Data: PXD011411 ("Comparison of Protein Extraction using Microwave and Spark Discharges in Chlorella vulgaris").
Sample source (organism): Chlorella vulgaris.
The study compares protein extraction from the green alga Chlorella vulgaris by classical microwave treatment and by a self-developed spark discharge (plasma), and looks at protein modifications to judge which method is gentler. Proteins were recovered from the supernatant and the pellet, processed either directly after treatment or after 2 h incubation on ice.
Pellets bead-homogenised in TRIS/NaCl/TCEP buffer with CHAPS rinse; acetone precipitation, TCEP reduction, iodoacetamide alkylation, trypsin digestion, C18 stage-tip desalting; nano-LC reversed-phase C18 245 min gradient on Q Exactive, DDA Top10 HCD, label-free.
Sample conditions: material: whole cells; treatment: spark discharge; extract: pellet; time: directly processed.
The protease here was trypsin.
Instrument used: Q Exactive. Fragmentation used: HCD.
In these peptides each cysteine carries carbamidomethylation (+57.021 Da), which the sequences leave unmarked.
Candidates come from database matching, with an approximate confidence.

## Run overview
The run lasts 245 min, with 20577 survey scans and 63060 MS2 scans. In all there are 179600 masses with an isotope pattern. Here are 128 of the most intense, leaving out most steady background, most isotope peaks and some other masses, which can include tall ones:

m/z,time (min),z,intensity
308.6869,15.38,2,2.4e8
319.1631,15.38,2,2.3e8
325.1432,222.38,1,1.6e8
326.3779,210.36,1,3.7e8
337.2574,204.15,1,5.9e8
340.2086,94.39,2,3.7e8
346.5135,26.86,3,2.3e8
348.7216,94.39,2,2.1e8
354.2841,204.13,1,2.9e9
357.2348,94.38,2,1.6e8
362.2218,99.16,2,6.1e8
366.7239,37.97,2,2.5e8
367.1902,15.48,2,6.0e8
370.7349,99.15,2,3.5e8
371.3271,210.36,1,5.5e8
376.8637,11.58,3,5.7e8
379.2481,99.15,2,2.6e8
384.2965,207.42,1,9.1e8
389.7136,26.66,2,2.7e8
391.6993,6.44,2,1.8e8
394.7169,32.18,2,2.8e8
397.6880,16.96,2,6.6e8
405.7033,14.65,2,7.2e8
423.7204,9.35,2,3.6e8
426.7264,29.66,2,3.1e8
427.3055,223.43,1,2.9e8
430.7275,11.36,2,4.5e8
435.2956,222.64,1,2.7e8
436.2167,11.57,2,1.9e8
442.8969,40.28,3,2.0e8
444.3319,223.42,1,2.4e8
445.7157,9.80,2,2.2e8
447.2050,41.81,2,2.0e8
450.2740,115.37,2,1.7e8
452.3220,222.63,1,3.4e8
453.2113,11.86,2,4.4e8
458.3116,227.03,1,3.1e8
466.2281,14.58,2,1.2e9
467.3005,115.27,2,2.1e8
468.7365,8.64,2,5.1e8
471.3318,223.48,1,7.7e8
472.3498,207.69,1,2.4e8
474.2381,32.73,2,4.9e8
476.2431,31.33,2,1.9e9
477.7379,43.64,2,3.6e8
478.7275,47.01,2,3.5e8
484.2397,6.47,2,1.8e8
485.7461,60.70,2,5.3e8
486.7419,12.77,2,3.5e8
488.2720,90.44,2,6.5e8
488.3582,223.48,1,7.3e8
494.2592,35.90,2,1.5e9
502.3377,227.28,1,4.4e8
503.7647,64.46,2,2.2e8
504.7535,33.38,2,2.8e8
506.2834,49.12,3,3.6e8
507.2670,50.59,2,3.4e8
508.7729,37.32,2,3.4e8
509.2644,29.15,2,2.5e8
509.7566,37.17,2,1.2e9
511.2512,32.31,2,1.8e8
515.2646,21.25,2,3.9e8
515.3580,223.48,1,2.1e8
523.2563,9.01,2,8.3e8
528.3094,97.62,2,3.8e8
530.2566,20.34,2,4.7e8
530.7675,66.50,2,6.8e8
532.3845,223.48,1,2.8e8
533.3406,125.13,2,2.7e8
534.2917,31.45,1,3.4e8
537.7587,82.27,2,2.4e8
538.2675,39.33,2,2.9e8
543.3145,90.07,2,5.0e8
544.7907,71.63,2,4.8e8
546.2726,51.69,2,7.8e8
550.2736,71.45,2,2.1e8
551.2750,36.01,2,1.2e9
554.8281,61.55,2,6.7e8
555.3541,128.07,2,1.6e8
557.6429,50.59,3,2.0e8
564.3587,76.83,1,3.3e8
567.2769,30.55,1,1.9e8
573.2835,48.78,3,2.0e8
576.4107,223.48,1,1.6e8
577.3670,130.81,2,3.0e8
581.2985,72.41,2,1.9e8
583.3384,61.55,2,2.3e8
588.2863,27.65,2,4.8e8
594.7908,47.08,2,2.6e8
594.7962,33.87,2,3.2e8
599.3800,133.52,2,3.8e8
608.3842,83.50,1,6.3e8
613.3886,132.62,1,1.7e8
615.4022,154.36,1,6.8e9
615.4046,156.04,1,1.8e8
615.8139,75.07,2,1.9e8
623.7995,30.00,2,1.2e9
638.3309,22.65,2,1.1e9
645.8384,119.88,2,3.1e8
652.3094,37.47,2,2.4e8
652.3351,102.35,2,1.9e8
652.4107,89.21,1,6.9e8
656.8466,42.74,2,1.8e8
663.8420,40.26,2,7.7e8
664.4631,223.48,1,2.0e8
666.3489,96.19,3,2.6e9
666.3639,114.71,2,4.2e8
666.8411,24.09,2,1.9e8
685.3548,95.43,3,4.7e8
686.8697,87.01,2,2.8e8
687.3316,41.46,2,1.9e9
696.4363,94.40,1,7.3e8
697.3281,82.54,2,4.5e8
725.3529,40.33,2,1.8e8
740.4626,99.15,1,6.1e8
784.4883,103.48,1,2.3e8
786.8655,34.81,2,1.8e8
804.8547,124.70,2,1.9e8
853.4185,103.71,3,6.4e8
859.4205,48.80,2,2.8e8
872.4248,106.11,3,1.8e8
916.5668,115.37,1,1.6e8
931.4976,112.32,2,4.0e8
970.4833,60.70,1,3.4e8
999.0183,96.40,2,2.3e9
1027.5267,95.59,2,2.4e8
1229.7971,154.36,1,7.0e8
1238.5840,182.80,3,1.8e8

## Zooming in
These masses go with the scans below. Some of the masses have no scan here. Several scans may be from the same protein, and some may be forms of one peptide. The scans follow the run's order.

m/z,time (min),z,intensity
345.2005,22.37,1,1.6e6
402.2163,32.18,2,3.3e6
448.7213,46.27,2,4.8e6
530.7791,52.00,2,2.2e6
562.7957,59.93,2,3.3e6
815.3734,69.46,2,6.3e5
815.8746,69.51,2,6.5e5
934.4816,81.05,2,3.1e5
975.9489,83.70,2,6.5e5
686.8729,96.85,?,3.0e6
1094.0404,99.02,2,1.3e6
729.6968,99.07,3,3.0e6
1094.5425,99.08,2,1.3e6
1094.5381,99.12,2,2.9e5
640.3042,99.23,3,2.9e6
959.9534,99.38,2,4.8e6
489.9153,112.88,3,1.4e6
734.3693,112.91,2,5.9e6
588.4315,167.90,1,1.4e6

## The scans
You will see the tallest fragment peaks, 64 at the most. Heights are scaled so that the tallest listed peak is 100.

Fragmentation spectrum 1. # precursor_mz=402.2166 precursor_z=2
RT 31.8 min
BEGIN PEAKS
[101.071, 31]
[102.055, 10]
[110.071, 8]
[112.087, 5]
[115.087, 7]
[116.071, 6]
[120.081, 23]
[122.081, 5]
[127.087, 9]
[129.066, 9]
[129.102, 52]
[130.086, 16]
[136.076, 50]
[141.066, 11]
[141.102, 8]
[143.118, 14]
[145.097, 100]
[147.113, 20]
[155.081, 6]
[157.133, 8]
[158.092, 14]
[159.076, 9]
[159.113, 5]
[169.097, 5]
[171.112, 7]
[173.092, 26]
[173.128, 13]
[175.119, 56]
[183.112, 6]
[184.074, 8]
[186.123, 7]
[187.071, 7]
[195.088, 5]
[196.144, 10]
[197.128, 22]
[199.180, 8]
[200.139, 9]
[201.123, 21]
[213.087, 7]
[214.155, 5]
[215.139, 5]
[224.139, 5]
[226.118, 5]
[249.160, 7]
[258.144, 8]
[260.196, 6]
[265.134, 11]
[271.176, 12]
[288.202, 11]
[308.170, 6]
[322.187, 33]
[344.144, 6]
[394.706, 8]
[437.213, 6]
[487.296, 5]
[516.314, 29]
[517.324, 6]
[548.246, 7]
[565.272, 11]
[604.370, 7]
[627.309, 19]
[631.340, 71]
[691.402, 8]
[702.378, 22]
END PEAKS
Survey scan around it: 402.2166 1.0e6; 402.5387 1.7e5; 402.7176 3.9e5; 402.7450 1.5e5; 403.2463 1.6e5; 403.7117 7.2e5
Fragment ions: {"175.119": "y1 +R", "288.202": "y2 +I", "516.314": "y4 +DI", "631.340": "y5 +D", "702.378": "y6 +A", "173.092": "b2 +TA", "158.092": "y1-NH3", "271.176": "y2-NH3", "155.081": "b2-H2O", "145.097": "a2", "344.144": "DDI internal", "112.087": "imm. R-NH3"}
Best match: TADDIIR, highly likely, 85%; else something unlisted, less likely, 15%
Source protein: Protein disulfide-isomerase (D9Q98_003710, A0A9D4YZ20)

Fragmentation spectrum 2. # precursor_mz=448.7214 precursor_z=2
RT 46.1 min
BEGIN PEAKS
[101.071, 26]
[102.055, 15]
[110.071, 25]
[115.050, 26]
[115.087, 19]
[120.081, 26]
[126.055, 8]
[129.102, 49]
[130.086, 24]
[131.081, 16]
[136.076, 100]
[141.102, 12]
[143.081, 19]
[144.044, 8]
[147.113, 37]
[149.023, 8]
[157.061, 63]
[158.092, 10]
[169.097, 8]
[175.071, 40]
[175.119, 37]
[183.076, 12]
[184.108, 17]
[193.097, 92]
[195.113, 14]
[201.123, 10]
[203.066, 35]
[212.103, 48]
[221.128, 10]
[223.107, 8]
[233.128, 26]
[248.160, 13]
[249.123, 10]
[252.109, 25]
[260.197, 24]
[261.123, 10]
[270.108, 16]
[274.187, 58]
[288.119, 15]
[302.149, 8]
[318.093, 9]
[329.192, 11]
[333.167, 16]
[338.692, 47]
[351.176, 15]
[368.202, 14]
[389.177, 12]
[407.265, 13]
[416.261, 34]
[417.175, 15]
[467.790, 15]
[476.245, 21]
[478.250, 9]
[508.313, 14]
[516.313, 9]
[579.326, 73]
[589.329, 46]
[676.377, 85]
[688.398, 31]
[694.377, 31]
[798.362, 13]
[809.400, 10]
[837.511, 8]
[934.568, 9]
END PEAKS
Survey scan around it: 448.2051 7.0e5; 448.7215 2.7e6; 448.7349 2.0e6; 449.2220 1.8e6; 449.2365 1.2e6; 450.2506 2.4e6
Fragment ions: {"147.113": "y1 +K", "260.197": "y2 +L", "407.265": "y3 +F", "508.313": "y4 +T", "694.377": "y6 +DA", "809.400": "y7 +D", "203.066": "b2 +SD", "318.093": "b3 +D", "129.102": "y1-H2O", "130.086": "y1-NH3", "175.071": "a2", "270.108": "DAT-H2O internal", "288.119": "DAT internal", "120.081": "imm. F"}
Best match: SDDATFLK, almost certain, 99%
Source protein: Protein disulfide-isomerase (D9Q98_003710, A0A9D4YZ20)

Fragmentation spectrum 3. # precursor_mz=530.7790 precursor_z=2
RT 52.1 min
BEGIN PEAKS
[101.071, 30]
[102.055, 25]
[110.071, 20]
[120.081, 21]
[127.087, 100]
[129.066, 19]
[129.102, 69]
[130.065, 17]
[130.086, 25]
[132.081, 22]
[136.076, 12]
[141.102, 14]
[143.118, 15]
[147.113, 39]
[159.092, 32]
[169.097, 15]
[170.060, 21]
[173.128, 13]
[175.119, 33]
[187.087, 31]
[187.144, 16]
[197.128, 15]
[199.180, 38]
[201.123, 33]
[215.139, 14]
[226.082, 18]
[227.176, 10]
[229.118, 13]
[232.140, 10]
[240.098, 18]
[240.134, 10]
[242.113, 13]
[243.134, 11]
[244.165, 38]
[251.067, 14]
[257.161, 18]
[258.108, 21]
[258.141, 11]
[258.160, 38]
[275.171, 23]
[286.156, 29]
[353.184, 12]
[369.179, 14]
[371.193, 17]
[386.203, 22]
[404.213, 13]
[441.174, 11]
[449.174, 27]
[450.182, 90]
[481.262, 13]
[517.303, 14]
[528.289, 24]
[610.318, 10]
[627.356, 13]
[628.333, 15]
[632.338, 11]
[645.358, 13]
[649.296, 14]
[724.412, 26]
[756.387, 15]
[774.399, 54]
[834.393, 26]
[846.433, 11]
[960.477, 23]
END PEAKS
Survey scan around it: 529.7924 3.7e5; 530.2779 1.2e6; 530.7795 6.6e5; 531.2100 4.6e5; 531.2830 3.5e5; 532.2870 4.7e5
Fragment ions: {"147.113": "y1 +K", "275.171": "y2 +Q", "404.213": "y3 +E", "517.303": "y4 +L", "645.358": "y5 +Q", "774.399": "y6 +E", "960.477": "y7 +W", "286.156": "b2 +VW", "129.102": "y1-H2O", "130.086": "y1-NH3", "257.161": "y2-H2O", "386.203": "y3-H2O", "628.333": "y5-NH3", "756.387": "y6-H2O", "258.160": "a2", "353.184": "EQL-H2O internal", "371.193": "EQL internal", "101.071": "imm. Q", "102.055": "imm. E", "159.092": "imm. W"}
Best match: VWEQLEQK selected as M+1, almost certain, 99%
Source protein: Limiting CO2-inducible protein B/C beta carbonyic anhydrase domain-containing protein (D9Q98_008922, A0A9D4YT60)

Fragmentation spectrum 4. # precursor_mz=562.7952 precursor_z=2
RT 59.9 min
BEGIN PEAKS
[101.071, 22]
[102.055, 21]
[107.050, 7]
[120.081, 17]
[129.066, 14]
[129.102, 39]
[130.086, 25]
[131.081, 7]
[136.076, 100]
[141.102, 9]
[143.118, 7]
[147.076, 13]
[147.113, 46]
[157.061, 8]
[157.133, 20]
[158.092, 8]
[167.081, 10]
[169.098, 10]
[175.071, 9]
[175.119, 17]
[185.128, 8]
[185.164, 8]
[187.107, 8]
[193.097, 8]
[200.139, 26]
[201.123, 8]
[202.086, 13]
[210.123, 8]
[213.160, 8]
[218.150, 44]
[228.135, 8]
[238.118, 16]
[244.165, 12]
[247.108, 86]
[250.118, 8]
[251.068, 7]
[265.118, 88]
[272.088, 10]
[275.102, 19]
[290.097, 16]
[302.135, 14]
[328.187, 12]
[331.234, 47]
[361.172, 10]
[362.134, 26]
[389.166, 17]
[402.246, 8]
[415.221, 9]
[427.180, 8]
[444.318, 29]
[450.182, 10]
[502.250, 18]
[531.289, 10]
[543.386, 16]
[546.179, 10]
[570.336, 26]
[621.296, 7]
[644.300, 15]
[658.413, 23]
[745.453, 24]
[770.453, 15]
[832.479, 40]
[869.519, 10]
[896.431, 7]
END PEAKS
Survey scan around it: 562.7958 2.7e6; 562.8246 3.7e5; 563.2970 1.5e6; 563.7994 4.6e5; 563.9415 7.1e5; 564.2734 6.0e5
Fragment ions: {"147.113": "y1 +K", "218.150": "y2 +A", "331.234": "y3 +L", "444.318": "y4 +I", "543.386": "y5 +V", "658.413": "y6 +D", "832.479": "y8 +SS", "129.102": "y1-H2O", "130.086": "y1-NH3", "200.139": "y2-H2O", "201.123": "y2-NH3", "275.102": "b2-H2O", "362.134": "b3-H2O", "102.055": "a1", "265.118": "a2", "147.076": "SS-CO internal", "157.061": "SS-H2O internal", "157.133": "LA-CO internal", "175.071": "SS internal", "185.128": "LA internal", "185.164": "VI-CO internal", "213.160": "VI internal", "272.088": "SSD-H2O internal", "290.097": "SSD internal", "302.135": "SDV internal", "328.187": "DVI internal", "389.166": "SSDV internal", "415.221": "SDVI internal", "136.076": "imm. Y"}
Best match: EYSSDVILAK, almost certain, 99%
Source protein: Protein disulfide-isomerase (D9Q98_003710, A0A9D4YZ20)

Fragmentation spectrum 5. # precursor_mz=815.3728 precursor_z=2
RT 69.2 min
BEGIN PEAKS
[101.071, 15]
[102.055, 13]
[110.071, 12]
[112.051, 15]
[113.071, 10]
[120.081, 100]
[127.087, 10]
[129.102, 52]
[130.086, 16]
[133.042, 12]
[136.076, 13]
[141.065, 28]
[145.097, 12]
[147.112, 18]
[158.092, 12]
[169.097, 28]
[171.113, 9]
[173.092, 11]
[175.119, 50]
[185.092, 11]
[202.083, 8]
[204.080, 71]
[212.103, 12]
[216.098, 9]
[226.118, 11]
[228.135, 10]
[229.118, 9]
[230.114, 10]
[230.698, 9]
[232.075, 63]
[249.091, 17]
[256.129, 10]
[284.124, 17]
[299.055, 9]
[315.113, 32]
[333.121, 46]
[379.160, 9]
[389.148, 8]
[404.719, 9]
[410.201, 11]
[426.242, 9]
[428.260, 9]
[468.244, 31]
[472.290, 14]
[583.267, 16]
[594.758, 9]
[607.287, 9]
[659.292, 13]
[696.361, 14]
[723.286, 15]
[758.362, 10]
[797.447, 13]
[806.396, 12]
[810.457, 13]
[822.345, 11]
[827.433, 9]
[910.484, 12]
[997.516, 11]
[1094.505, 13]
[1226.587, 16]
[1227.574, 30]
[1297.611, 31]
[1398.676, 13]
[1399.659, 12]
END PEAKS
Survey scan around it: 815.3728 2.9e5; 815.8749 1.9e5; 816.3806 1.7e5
Fragment ions: {"147.112": "y1 +K", "468.244": "y4 +SSF", "583.267": "y5 +D", "696.361": "y6 +I", "910.484": "y8 +TI", "997.516": "y9 +S", "1226.587": "y11 +DN", "1297.611": "y12 +A", "1398.676": "y13 +T", "232.075": "b2 +CA", "333.121": "b3 +T", "129.102": "y1-H2O", "130.086": "y1-NH3", "315.113": "b3-H2O", "133.042": "a1", "204.080": "a2", "145.097": "AT-CO internal", "173.092": "AT internal", "202.083": "NS internal", "229.118": "ID internal", "120.081": "imm. F"}
Best match: CATADNSTIIDSSFK, almost certain, 99%
Source protein: Limiting CO2-inducible protein B/C beta carbonyic anhydrase domain-containing protein (D9Q98_008922, A0A9D4YT60)

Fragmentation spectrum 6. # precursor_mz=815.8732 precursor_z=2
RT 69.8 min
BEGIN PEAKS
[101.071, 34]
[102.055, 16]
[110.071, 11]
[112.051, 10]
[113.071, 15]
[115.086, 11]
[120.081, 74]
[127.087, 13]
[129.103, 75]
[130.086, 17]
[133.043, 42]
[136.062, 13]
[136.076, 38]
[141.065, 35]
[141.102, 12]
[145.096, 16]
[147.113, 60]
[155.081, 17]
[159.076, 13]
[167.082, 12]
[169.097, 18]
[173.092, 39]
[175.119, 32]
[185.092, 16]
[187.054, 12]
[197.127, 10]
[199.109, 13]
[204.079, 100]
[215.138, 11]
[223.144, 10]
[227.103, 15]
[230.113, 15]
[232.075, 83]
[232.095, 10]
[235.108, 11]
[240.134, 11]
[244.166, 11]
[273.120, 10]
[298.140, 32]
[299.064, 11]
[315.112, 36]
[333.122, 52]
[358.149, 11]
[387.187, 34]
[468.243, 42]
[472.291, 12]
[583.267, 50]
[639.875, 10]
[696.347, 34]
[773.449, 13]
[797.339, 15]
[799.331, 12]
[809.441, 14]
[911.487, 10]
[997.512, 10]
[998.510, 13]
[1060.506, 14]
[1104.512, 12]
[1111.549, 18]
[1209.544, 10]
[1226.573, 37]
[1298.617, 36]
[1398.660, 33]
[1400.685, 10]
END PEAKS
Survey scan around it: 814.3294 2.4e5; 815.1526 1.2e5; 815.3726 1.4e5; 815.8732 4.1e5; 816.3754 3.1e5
Fragment ions: {"147.113": "y1 +K", "468.243": "y4 +SSF", "583.267": "y5 +D", "696.347": "y6 +I", "809.441": "y7 +I", "997.512": "y9 +ST", "1111.549": "y10 +N", "1226.573": "y11 +D", "1398.660": "y13 +TA", "232.075": "b2 +CA", "333.122": "b3 +T", "129.103": "y1-H2O", "130.086": "y1-NH3", "1209.544": "y11-NH3", "315.112": "b3-H2O", "133.043": "a1", "204.079": "a2", "145.096": "AT-CO internal", "155.081": "AT-H2O internal", "173.092": "AT internal", "197.127": "TI-H2O internal", "215.138": "TI internal", "235.108": "SF internal", "120.081": "imm. F", "998.510": "y9+i"}
Best match: CATADNSTIIDSSFK selected as M+1, almost certain, 99%
Source protein: Limiting CO2-inducible protein B/C beta carbonyic anhydrase domain-containing protein (D9Q98_008922, A0A9D4YT60)

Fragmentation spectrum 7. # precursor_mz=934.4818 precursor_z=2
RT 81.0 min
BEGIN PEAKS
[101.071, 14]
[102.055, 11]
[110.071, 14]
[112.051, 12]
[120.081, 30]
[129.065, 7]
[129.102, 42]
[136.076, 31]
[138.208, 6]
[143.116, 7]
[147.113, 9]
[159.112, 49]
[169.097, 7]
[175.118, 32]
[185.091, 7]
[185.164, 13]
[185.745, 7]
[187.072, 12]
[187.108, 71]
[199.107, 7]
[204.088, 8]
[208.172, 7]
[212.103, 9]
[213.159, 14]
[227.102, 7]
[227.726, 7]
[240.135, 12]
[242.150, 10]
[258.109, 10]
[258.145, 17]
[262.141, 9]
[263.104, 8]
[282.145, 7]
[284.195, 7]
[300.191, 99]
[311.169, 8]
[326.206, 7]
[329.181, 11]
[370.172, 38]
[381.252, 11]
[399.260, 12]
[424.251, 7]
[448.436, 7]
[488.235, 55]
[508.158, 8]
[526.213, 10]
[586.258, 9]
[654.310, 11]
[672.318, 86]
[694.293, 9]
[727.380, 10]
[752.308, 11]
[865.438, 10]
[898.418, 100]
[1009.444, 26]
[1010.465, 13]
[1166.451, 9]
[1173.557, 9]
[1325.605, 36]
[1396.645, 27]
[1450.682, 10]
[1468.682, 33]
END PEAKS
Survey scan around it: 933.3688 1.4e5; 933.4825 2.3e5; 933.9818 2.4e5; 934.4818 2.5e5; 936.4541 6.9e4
Fragment ions: {"147.113": "y1 +K", "262.141": "y2 +D", "488.235": "y4 +PE", "672.318": "y6 +PS", "898.418": "y8 +PE", "1396.645": "y13", "187.108": "b2 +SV", "300.191": "b3 +L", "399.260": "b4 +V", "129.102": "y1-H2O", "654.310": "y6-H2O", "1009.444": "y9-NH3", "1450.682": "y14-NH3", "169.097": "b2-H2O", "381.252": "b4-H2O", "159.112": "a2", "129.065": "AG internal", "185.091": "PS internal", "185.164": "VL-CO internal", "187.072": "GE internal", "199.107": "PE-CO internal", "213.159": "VL internal", "227.102": "PE internal", "242.150": "LQ internal", "258.109": "AGE internal", "282.145": "PSP internal", "284.195": "LVA internal", "526.213": "PSPED internal", "101.071": "imm. Q", "102.055": "imm. E"}
Best match: SVLVAAGELQPEPSPEDK selected as M+2, almost certain, 99%
Source protein: GYF domain-containing protein (D9Q98_009767, A0A9D4TF17)

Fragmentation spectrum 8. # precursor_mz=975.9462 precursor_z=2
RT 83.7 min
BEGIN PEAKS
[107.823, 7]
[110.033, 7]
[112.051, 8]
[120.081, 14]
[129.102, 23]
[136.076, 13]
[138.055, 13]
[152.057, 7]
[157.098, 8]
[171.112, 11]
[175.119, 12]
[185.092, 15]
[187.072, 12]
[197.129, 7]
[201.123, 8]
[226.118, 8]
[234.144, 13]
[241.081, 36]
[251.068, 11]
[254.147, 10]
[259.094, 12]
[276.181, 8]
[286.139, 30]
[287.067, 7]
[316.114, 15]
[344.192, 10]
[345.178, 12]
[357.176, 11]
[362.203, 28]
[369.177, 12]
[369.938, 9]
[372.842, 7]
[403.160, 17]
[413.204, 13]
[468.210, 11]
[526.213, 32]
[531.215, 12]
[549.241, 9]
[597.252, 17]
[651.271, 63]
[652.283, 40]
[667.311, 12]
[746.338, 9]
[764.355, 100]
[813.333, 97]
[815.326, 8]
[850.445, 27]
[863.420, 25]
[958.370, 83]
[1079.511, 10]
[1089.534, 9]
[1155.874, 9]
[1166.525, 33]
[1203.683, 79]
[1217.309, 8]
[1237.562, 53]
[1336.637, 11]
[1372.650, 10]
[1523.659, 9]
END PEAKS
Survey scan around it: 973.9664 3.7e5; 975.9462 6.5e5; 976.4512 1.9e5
Fragment ions: {"234.144": "y2 +SK", "362.203": "y3 +Q", "667.311": "y5 +SW[Dioxidation]", "764.355": "y6 +P", "863.420": "y7 +V", "1079.511": "y9 +TD", "1166.525": "y10 +S", "1237.562": "y11 +A", "1336.637": "y12 +V", "259.094": "b2 +EE", "316.114": "b3 +G", "129.102": "y1-H2O", "344.192": "y3-H2O", "345.178": "y3-NH3", "746.338": "y6-H2O", "241.081": "b2-H2O", "526.213": "b5-H2O", "597.252": "b6-H2O", "286.139": "GLD internal", "357.176": "GLDA internal", "403.160": "PSW[Dioxidation] internal", "413.204": "TDVP internal", "531.215": "PSW[Dioxidation]Q internal"}
Best match: EEGLDAVASTDVPSW[Dioxidation]QSK, highly likely, 85%; else something unlisted, less likely, 15%
Source protein: Limiting CO2-inducible protein B/C beta carbonyic anhydrase domain-containing protein (D9Q98_008922, A0A9D4YT60)

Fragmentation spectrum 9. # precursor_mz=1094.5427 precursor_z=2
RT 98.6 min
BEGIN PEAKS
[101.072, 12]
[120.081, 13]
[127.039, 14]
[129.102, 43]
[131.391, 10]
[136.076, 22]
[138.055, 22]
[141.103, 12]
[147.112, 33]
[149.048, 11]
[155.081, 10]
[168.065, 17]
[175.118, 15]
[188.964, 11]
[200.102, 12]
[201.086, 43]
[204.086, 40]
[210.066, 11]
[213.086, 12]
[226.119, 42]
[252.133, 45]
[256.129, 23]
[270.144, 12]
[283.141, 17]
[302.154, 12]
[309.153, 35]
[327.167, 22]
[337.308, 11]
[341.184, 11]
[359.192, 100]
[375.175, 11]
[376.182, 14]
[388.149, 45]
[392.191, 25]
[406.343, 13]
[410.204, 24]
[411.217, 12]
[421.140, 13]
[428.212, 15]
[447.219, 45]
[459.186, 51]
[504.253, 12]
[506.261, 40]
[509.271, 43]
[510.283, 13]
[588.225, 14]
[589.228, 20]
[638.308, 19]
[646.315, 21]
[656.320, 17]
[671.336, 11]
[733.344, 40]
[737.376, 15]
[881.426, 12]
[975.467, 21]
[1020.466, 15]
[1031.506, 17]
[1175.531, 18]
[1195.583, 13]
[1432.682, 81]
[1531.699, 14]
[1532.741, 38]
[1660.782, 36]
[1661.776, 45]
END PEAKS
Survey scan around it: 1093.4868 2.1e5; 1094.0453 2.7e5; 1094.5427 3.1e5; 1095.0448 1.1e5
Fragment ions: {"147.112": "y1 +K", "376.182": "y3 +DN", "447.219": "y4 +A", "646.315": "y6 +AQ", "733.344": "y7 +S", "975.467": "y9 +LE", "1175.531": "y11 +EA", "1432.682": "y14 +GSI", "1660.782": "y16 +EV", "256.129": "b3 +TGP", "327.167": "b4 +A", "428.212": "b5 +T", "656.320": "b7 +VE", "129.102": "y1-H2O", "309.153": "b4-H2O", "410.204": "b5-H2O", "509.271": "b6-H2O", "638.308": "b7-H2O", "737.376": "b8-H2O", "881.426": "b10-H2O", "226.119": "GPA internal", "252.133": "PAT-H2O internal", "270.144": "PAT internal", "101.072": "imm. Q", "1661.776": "y16+i"}
Best match: TGPATVEVGSIEALESAQADNK selected as M+1, almost certain, 99%
Source protein: Protein disulfide-isomerase (D9Q98_003710, A0A9D4YZ20)

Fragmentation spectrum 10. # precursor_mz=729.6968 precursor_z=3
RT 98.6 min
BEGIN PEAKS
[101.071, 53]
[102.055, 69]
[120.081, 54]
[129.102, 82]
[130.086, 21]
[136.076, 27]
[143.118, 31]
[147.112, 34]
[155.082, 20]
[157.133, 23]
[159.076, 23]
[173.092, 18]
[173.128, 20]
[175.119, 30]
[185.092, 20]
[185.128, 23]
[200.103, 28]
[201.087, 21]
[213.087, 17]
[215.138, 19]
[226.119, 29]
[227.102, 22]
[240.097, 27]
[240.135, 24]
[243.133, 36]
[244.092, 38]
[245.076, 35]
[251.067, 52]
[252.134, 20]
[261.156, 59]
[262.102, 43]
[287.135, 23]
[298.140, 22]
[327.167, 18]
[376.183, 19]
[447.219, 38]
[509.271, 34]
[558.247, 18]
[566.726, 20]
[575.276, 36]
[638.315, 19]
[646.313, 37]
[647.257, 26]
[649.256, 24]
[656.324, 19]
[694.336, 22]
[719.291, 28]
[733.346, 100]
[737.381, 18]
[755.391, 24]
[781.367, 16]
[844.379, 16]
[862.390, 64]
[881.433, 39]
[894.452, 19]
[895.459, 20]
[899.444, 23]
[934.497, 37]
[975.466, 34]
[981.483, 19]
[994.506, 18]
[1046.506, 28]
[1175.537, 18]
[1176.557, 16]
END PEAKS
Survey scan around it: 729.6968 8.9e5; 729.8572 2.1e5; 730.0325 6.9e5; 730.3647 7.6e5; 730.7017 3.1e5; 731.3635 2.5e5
Fragment ions: {"147.112": "y1 +K", "261.156": "y2 +N", "376.183": "y3 +D", "447.219": "y4 +A", "575.276": "y5 +Q", "646.313": "y6 +A", "733.346": "y7 +S", "862.390": "y8 +E", "975.466": "y9 +L", "1046.506": "y10 +A", "1175.537": "y11 +E", "159.076": "b2 +TG", "327.167": "b4 +PA", "656.324": "b7 +TVE", "755.391": "b8 +V", "899.444": "b10 +GS", "129.102": "y1-H2O", "130.086": "y1-NH3", "558.247": "y5-NH3", "844.379": "y8-H2O", "509.271": "b6-H2O", "638.315": "b7-H2O", "737.381": "b8-H2O", "881.433": "b10-H2O", "994.506": "b11-H2O", "226.119": "GPA internal", "287.135": "SAQ internal", "101.071": "imm. Q", "102.055": "imm. E"}
Best match: TGPATVEVGSIEALESAQADNK, almost certain, 99%
Source protein: Protein disulfide-isomerase (D9Q98_003710, A0A9D4YZ20)

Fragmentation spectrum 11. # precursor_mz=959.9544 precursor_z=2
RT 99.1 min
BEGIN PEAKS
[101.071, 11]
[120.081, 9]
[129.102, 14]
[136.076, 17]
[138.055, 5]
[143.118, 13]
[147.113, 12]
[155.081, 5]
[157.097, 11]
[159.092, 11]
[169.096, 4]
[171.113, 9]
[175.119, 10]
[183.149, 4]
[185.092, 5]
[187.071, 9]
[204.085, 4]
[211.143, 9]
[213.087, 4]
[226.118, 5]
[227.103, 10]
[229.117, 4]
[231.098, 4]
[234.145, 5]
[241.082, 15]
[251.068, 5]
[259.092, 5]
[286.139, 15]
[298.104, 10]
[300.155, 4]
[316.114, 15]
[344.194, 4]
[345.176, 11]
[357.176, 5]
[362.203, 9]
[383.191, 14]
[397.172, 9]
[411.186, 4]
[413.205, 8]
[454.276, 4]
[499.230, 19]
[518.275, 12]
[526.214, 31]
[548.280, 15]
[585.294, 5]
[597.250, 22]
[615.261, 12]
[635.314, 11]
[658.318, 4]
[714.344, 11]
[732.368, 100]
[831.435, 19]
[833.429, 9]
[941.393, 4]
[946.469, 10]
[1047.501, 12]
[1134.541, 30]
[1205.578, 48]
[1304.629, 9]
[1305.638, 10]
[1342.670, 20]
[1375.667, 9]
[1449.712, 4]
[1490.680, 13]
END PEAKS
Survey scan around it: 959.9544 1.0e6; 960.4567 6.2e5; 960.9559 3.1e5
Compared with scan 8, the neutral mass is about 31.98 Da lighter. Recurring here: that scan's b2, b3, y2 and y3. Moved by the same mass: that scan's y5 to 635.314, y6 to 732.368, y7 to 831.435, y10 to 1134.541, y11 to 1205.578.
Fragment ions: {"147.113": "y1 +K", "234.145": "y2 +S", "362.203": "y3 +Q", "548.280": "y4 +W", "635.314": "y5 +S", "732.368": "y6 +P", "831.435": "y7 +V", "946.469": "y8 +D", "1047.501": "y9 +T", "1134.541": "y10 +S", "1205.578": "y11 +A", "1375.667": "y13 +AV", "259.092": "b2 +EE", "316.114": "b3 +G", "615.261": "b6 +LDA", "129.102": "y1-H2O", "344.194": "y3-H2O", "345.176": "y3-NH3", "241.082": "b2-H2O", "298.104": "b3-H2O", "411.186": "b4-H2O", "526.214": "b5-H2O", "597.250": "b6-H2O", "231.098": "a2", "143.118": "GL-CO internal", "157.097": "PS-CO internal", "171.113": "GL internal", "185.092": "PS internal", "187.071": "EG internal", "229.117": "LD internal", "286.139": "GLD internal", "300.155": "EGL internal", "357.176": "GLDA internal", "413.205": "TDVP internal", "499.230": "PSWQ internal", "101.071": "imm. Q", "159.092": "imm. W"}
Best match: EEGLDAVASTDVPSWQSK, almost certain, 99%
Source protein: Limiting CO2-inducible protein B/C beta carbonyic anhydrase domain-containing protein (D9Q98_008922, A0A9D4YT60)

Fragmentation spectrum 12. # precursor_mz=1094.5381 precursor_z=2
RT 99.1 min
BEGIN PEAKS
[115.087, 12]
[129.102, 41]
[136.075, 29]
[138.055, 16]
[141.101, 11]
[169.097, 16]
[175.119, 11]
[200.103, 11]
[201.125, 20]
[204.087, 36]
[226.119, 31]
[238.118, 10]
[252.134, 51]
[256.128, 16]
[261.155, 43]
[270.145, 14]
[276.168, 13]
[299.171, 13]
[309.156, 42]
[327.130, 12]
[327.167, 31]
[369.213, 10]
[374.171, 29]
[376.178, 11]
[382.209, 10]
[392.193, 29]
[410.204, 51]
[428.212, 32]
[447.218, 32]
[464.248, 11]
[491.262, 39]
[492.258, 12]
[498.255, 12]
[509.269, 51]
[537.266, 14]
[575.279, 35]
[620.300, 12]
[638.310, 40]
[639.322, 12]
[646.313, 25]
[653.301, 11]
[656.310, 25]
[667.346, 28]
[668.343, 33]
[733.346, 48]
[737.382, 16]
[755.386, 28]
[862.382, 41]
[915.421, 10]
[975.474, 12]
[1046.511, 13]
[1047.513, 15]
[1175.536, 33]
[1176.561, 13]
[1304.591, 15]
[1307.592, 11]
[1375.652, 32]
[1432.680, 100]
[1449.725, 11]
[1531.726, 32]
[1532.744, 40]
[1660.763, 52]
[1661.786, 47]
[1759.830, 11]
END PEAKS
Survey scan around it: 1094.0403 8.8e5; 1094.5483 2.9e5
Fragment ions: {"261.155": "y2 +NK", "376.178": "y3 +D", "447.218": "y4 +A", "575.279": "y5 +Q", "646.313": "y6 +A", "733.346": "y7 +S", "862.382": "y8 +E", "975.474": "y9 +L", "1046.511": "y10 +A", "1175.536": "y11 +E", "1375.652": "y13 +SI", "1432.680": "y14 +G", "256.128": "b3 +TGP", "327.167": "b4 +A", "428.212": "b5 +T", "755.386": "b8 +VEV", "129.102": "y1-H2O", "238.118": "b3-H2O", "309.156": "b4-H2O", "410.204": "b5-H2O", "509.269": "b6-H2O", "638.310": "b7-H2O", "737.382": "b8-H2O", "299.171": "a4", "141.101": "PA-CO internal", "169.097": "PA internal", "200.103": "AQ internal", "201.125": "TV internal", "226.119": "GPA internal", "252.134": "PAT-H2O internal", "270.145": "PAT internal", "369.213": "PATV internal", "498.255": "PATVE internal", "1047.513": "y10+i"}
Best match: TGPATVEVGSIEALESAQADNK selected as M+1, almost certain, 99%
Source protein: Protein disulfide-isomerase (D9Q98_003710, A0A9D4YZ20)

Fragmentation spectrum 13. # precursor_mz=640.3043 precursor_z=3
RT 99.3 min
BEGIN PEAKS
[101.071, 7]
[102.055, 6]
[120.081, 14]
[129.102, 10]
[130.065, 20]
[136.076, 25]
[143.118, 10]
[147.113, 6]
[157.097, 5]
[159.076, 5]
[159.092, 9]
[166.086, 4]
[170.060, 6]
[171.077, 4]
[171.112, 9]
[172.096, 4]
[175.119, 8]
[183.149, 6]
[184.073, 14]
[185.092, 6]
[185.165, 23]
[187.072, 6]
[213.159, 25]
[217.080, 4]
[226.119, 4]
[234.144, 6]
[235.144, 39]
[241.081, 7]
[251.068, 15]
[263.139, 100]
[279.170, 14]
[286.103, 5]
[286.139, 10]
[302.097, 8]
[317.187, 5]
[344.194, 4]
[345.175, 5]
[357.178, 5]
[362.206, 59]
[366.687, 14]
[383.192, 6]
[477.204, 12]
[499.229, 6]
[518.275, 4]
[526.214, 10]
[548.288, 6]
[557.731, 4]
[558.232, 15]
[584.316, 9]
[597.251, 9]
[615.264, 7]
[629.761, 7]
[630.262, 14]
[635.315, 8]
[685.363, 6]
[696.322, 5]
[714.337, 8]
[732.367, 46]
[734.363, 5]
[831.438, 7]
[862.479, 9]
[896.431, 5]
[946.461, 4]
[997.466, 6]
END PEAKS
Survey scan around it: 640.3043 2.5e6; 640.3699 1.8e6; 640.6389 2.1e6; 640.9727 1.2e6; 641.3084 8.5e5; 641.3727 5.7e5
The same neutral mass as scan 11, at another charge and at about the same time. The peaks in common include scan 11's y1, y2, y3, y4, y5, y6, y7 and y8.
Fragment ions: {"147.113": "y1 +K", "234.144": "y2 +S", "362.206": "y3 +Q", "548.288": "y4 +W", "635.315": "y5 +S", "732.367": "y6 +P", "366.687": "y6^2", "831.438": "y7 +V", "946.461": "y8 +D", "615.264": "b6", "714.337": "b7 +V", "129.102": "y1-H2O", "344.194": "y3-H2O", "345.175": "y3-NH3", "241.081": "b2-H2O", "526.214": "b5-H2O", "597.251": "b6-H2O", "696.322": "b7-H2O", "102.055": "a1", "286.139": "GLD internal", "357.178": "GLDA internal", "499.229": "PSWQ internal", "101.071": "imm. Q", "159.092": "imm. W"}
Best match: EEGLDAVASTDVPSWQSK, almost certain, 99%
Source protein: Limiting CO2-inducible protein B/C beta carbonyic anhydrase domain-containing protein (D9Q98_008922, A0A9D4YT60)

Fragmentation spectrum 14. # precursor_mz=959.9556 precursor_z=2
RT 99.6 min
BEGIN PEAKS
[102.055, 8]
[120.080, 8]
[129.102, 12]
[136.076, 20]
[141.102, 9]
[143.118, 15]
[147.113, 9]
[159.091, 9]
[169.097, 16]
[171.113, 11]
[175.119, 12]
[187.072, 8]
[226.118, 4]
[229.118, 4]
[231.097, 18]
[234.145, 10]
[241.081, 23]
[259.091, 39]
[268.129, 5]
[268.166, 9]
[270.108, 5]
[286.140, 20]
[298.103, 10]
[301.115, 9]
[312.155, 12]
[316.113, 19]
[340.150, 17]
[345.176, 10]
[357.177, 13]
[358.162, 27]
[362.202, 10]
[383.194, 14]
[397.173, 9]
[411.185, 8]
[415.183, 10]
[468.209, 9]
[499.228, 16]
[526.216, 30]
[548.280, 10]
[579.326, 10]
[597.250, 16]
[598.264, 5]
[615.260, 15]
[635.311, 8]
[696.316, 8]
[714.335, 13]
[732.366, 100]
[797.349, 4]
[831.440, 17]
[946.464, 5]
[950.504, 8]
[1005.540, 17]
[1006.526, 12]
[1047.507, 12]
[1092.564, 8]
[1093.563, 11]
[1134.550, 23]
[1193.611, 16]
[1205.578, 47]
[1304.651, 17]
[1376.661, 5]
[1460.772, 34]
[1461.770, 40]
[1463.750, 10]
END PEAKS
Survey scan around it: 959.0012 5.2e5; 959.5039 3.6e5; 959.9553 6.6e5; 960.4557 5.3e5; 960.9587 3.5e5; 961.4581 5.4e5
Same precursor as scan 11. Recurring here: scan 11's y4, y5, y6, y7, y8, y9, y10 and y11.
Fragment ions: {"147.113": "y1 +K", "234.145": "y2 +S", "362.202": "y3 +Q", "548.280": "y4 +W", "635.311": "y5 +S", "732.366": "y6 +P", "831.440": "y7 +V", "946.464": "y8 +D", "1047.507": "y9 +T", "1134.550": "y10 +S", "1205.578": "y11 +A", "1304.651": "y12 +V", "259.091": "b2 +EE", "316.113": "b3 +G", "615.260": "b6 +LDA", "714.335": "b7 +V", "129.102": "y1-H2O", "345.176": "y3-NH3", "241.081": "b2-H2O", "298.103": "b3-H2O", "411.185": "b4-H2O", "526.216": "b5-H2O", "597.250": "b6-H2O", "696.316": "b7-H2O", "102.055": "a1", "231.097": "a2", "143.118": "GL-CO internal", "171.113": "GL internal", "187.072": "EG internal", "229.118": "LD internal", "286.140": "GLD internal", "312.155": "DVP internal", "357.177": "GLDA internal", "415.183": "EGLD internal", "499.228": "PSWQ internal", "159.091": "imm. W"}
Best match: EEGLDAVASTDVPSWQSK, almost certain, 99%
Source protein: Limiting CO2-inducible protein B/C beta carbonyic anhydrase domain-containing protein (D9Q98_008922, A0A9D4YT60)
Likely also present: EEVVPAVTSPTIDAAYVR/2 at m/z 959.00, with y1 175.119, b3 358.162, y5 579.326, y9 1005.540, y10 1092.564, y11 1193.611, y14 1460.772

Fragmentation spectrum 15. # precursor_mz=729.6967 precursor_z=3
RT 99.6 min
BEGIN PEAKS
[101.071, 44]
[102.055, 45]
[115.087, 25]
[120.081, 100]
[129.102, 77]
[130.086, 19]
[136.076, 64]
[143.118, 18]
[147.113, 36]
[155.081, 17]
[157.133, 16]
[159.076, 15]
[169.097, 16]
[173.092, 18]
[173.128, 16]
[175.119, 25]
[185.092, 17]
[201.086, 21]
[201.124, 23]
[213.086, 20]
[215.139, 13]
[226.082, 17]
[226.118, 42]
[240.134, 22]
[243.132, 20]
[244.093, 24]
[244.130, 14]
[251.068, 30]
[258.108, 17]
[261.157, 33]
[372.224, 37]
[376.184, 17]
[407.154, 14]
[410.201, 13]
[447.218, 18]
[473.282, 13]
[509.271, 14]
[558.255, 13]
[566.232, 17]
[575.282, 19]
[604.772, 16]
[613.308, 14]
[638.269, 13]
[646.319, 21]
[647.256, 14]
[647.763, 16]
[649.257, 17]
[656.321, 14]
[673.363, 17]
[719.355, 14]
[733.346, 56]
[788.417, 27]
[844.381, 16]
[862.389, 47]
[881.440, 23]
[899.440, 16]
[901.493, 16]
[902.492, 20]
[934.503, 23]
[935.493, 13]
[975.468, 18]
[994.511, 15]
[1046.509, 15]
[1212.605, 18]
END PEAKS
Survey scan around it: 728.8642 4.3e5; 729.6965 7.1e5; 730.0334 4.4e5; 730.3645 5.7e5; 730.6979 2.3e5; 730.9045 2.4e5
The same precursor as scan 10. Shared peaks include that scan's y3, y4, y5, y6, y7, y8, y9 and y10.
Fragment ions: {"147.113": "y1 +K", "261.157": "y2 +N", "376.184": "y3 +D", "447.218": "y4 +A", "575.282": "y5 +Q", "646.319": "y6 +A", "733.346": "y7 +S", "862.389": "y8 +E", "975.468": "y9 +L", "1046.509": "y10 +A", "159.076": "b2 +TG", "656.321": "b7", "899.440": "b10 +VGS", "1212.605": "b13 +IEA", "129.102": "y1-H2O", "130.086": "y1-NH3", "244.130": "y2-NH3", "558.255": "y5-NH3", "844.381": "y8-H2O", "410.201": "b5-H2O", "509.271": "b6-H2O", "881.440": "b10-H2O", "994.511": "b11-H2O", "226.118": "GPA internal", "101.071": "imm. Q", "102.055": "imm. E"}
Best match: TGPATVEVGSIEALESAQADNK, almost certain, 99%
Source protein: Protein disulfide-isomerase (D9Q98_003710, A0A9D4YZ20)

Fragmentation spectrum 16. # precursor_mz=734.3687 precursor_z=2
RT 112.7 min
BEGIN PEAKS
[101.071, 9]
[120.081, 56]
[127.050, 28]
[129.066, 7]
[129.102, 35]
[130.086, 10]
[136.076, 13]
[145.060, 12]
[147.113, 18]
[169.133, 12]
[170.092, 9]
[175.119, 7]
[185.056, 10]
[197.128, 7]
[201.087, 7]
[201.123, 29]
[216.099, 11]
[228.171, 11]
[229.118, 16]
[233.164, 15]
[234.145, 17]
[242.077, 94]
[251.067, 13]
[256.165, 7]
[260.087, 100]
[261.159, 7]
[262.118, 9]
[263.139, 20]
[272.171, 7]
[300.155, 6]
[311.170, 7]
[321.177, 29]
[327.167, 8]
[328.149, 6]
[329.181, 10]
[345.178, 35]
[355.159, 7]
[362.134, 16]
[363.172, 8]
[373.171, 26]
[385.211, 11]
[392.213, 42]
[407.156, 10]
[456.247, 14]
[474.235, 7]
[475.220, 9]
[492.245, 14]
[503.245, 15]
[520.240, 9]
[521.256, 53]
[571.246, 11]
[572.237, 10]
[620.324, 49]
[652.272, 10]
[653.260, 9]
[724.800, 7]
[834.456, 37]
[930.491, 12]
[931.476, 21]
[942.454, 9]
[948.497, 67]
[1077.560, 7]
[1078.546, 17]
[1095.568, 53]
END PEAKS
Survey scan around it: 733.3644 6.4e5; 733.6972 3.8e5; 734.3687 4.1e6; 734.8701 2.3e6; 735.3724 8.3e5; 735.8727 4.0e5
Fragment ions: {"147.113": "y1 +K", "234.145": "y2 +S", "321.177": "y3 +S", "392.213": "y4 +A", "521.256": "y5 +E", "620.324": "y6 +V", "834.456": "y8 +TL", "948.497": "y9 +N", "1095.568": "y10 +F", "145.060": "b2 +GS", "260.087": "b3 +D", "373.171": "b4 +L", "520.240": "b5 +F", "129.102": "y1-H2O", "130.086": "y1-NH3", "503.245": "y5-H2O", "930.491": "y9-H2O", "931.476": "y9-NH3", "1077.560": "y10-H2O", "1078.546": "y10-NH3", "127.050": "b2-H2O", "242.077": "b3-H2O", "355.159": "b4-H2O", "345.178": "a4", "492.245": "a5", "201.087": "EA internal", "201.123": "DL-CO internal", "216.099": "NT internal", "229.118": "DL internal", "233.164": "LF-CO internal", "261.159": "LF internal", "262.118": "FN internal", "300.155": "VEA internal", "311.170": "NTL-H2O internal", "329.181": "NTL internal", "120.081": "imm. F"}
Best match: GSDLFNTLVEASSK, almost certain, 99%
Source protein: Protein disulfide-isomerase (D9Q98_003710, A0A9D4YZ20)

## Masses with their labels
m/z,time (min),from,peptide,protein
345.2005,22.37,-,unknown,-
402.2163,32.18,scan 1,TADDIIR,Protein disulfide-isomerase (A0A9D4YZ20)
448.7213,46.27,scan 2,SDDATFLK,Protein disulfide-isomerase (A0A9D4YZ20)
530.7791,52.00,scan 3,VWEQLEQK selected as M+1,Limiting CO2-inducible protein B/C beta carbonyic anhydrase domain-containing protein (A0A9D4YT60)
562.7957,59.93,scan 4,EYSSDVILAK,Protein disulfide-isomerase (A0A9D4YZ20)
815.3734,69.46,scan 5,CATADNSTIIDSSFK,Limiting CO2-inducible protein B/C beta carbonyic anhydrase domain-containing protein (A0A9D4YT60)
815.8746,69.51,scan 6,CATADNSTIIDSSFK selected as M+1,Limiting CO2-inducible protein B/C beta carbonyic anhydrase domain-containing protein (A0A9D4YT60)
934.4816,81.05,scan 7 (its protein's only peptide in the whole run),SVLVAAGELQPEPSPEDK selected as M+2,GYF domain-containing protein (A0A9D4TF17) (rests on one peptide)
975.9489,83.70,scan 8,EEGLDAVASTDVPSW[Dioxidation]QSK,Limiting CO2-inducible protein B/C beta carbonyic anhydrase domain-containing protein (A0A9D4YT60)
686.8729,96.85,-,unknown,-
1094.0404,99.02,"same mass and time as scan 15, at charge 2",TGPATVEVGSIEALESAQADNK,Protein disulfide-isomerase (A0A9D4YZ20)
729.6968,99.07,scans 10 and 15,TGPATVEVGSIEALESAQADNK,Protein disulfide-isomerase (A0A9D4YZ20)
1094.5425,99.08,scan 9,TGPATVEVGSIEALESAQADNK selected as M+1,Protein disulfide-isomerase (A0A9D4YZ20)
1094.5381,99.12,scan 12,TGPATVEVGSIEALESAQADNK selected as M+1,Protein disulfide-isomerase (A0A9D4YZ20)
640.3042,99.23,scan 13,EEGLDAVASTDVPSWQSK,Limiting CO2-inducible protein B/C beta carbonyic anhydrase domain-containing protein (A0A9D4YT60)
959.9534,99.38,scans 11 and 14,EEGLDAVASTDVPSWQSK,Limiting CO2-inducible protein B/C beta carbonyic anhydrase domain-containing protein (A0A9D4YT60)
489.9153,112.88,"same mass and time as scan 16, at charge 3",GSDLFNTLVEASSK,Protein disulfide-isomerase (A0A9D4YZ20)
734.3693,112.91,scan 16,GSDLFNTLVEASSK,Protein disulfide-isomerase (A0A9D4YZ20)
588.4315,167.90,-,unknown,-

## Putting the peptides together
- Scans 1, 2, 4, 9, 10, 12, 15 and 16: 5 peptides of Protein disulfide-isomerase (D9Q98_003710, A0A9D4YZ20). These scans cover residues 74-83, 121-127, 133-154, 179-186 and 279-292 of its 520 residues.
- Scans 3, 5, 6, 8, 11, 13 and 14: 3 peptides of Limiting CO2-inducible protein B/C beta carbonyic anhydrase domain-containing protein (D9Q98_008922, A0A9D4YT60). These scans cover residues 435-452, 461-475 and 483-490 of its 497 residues.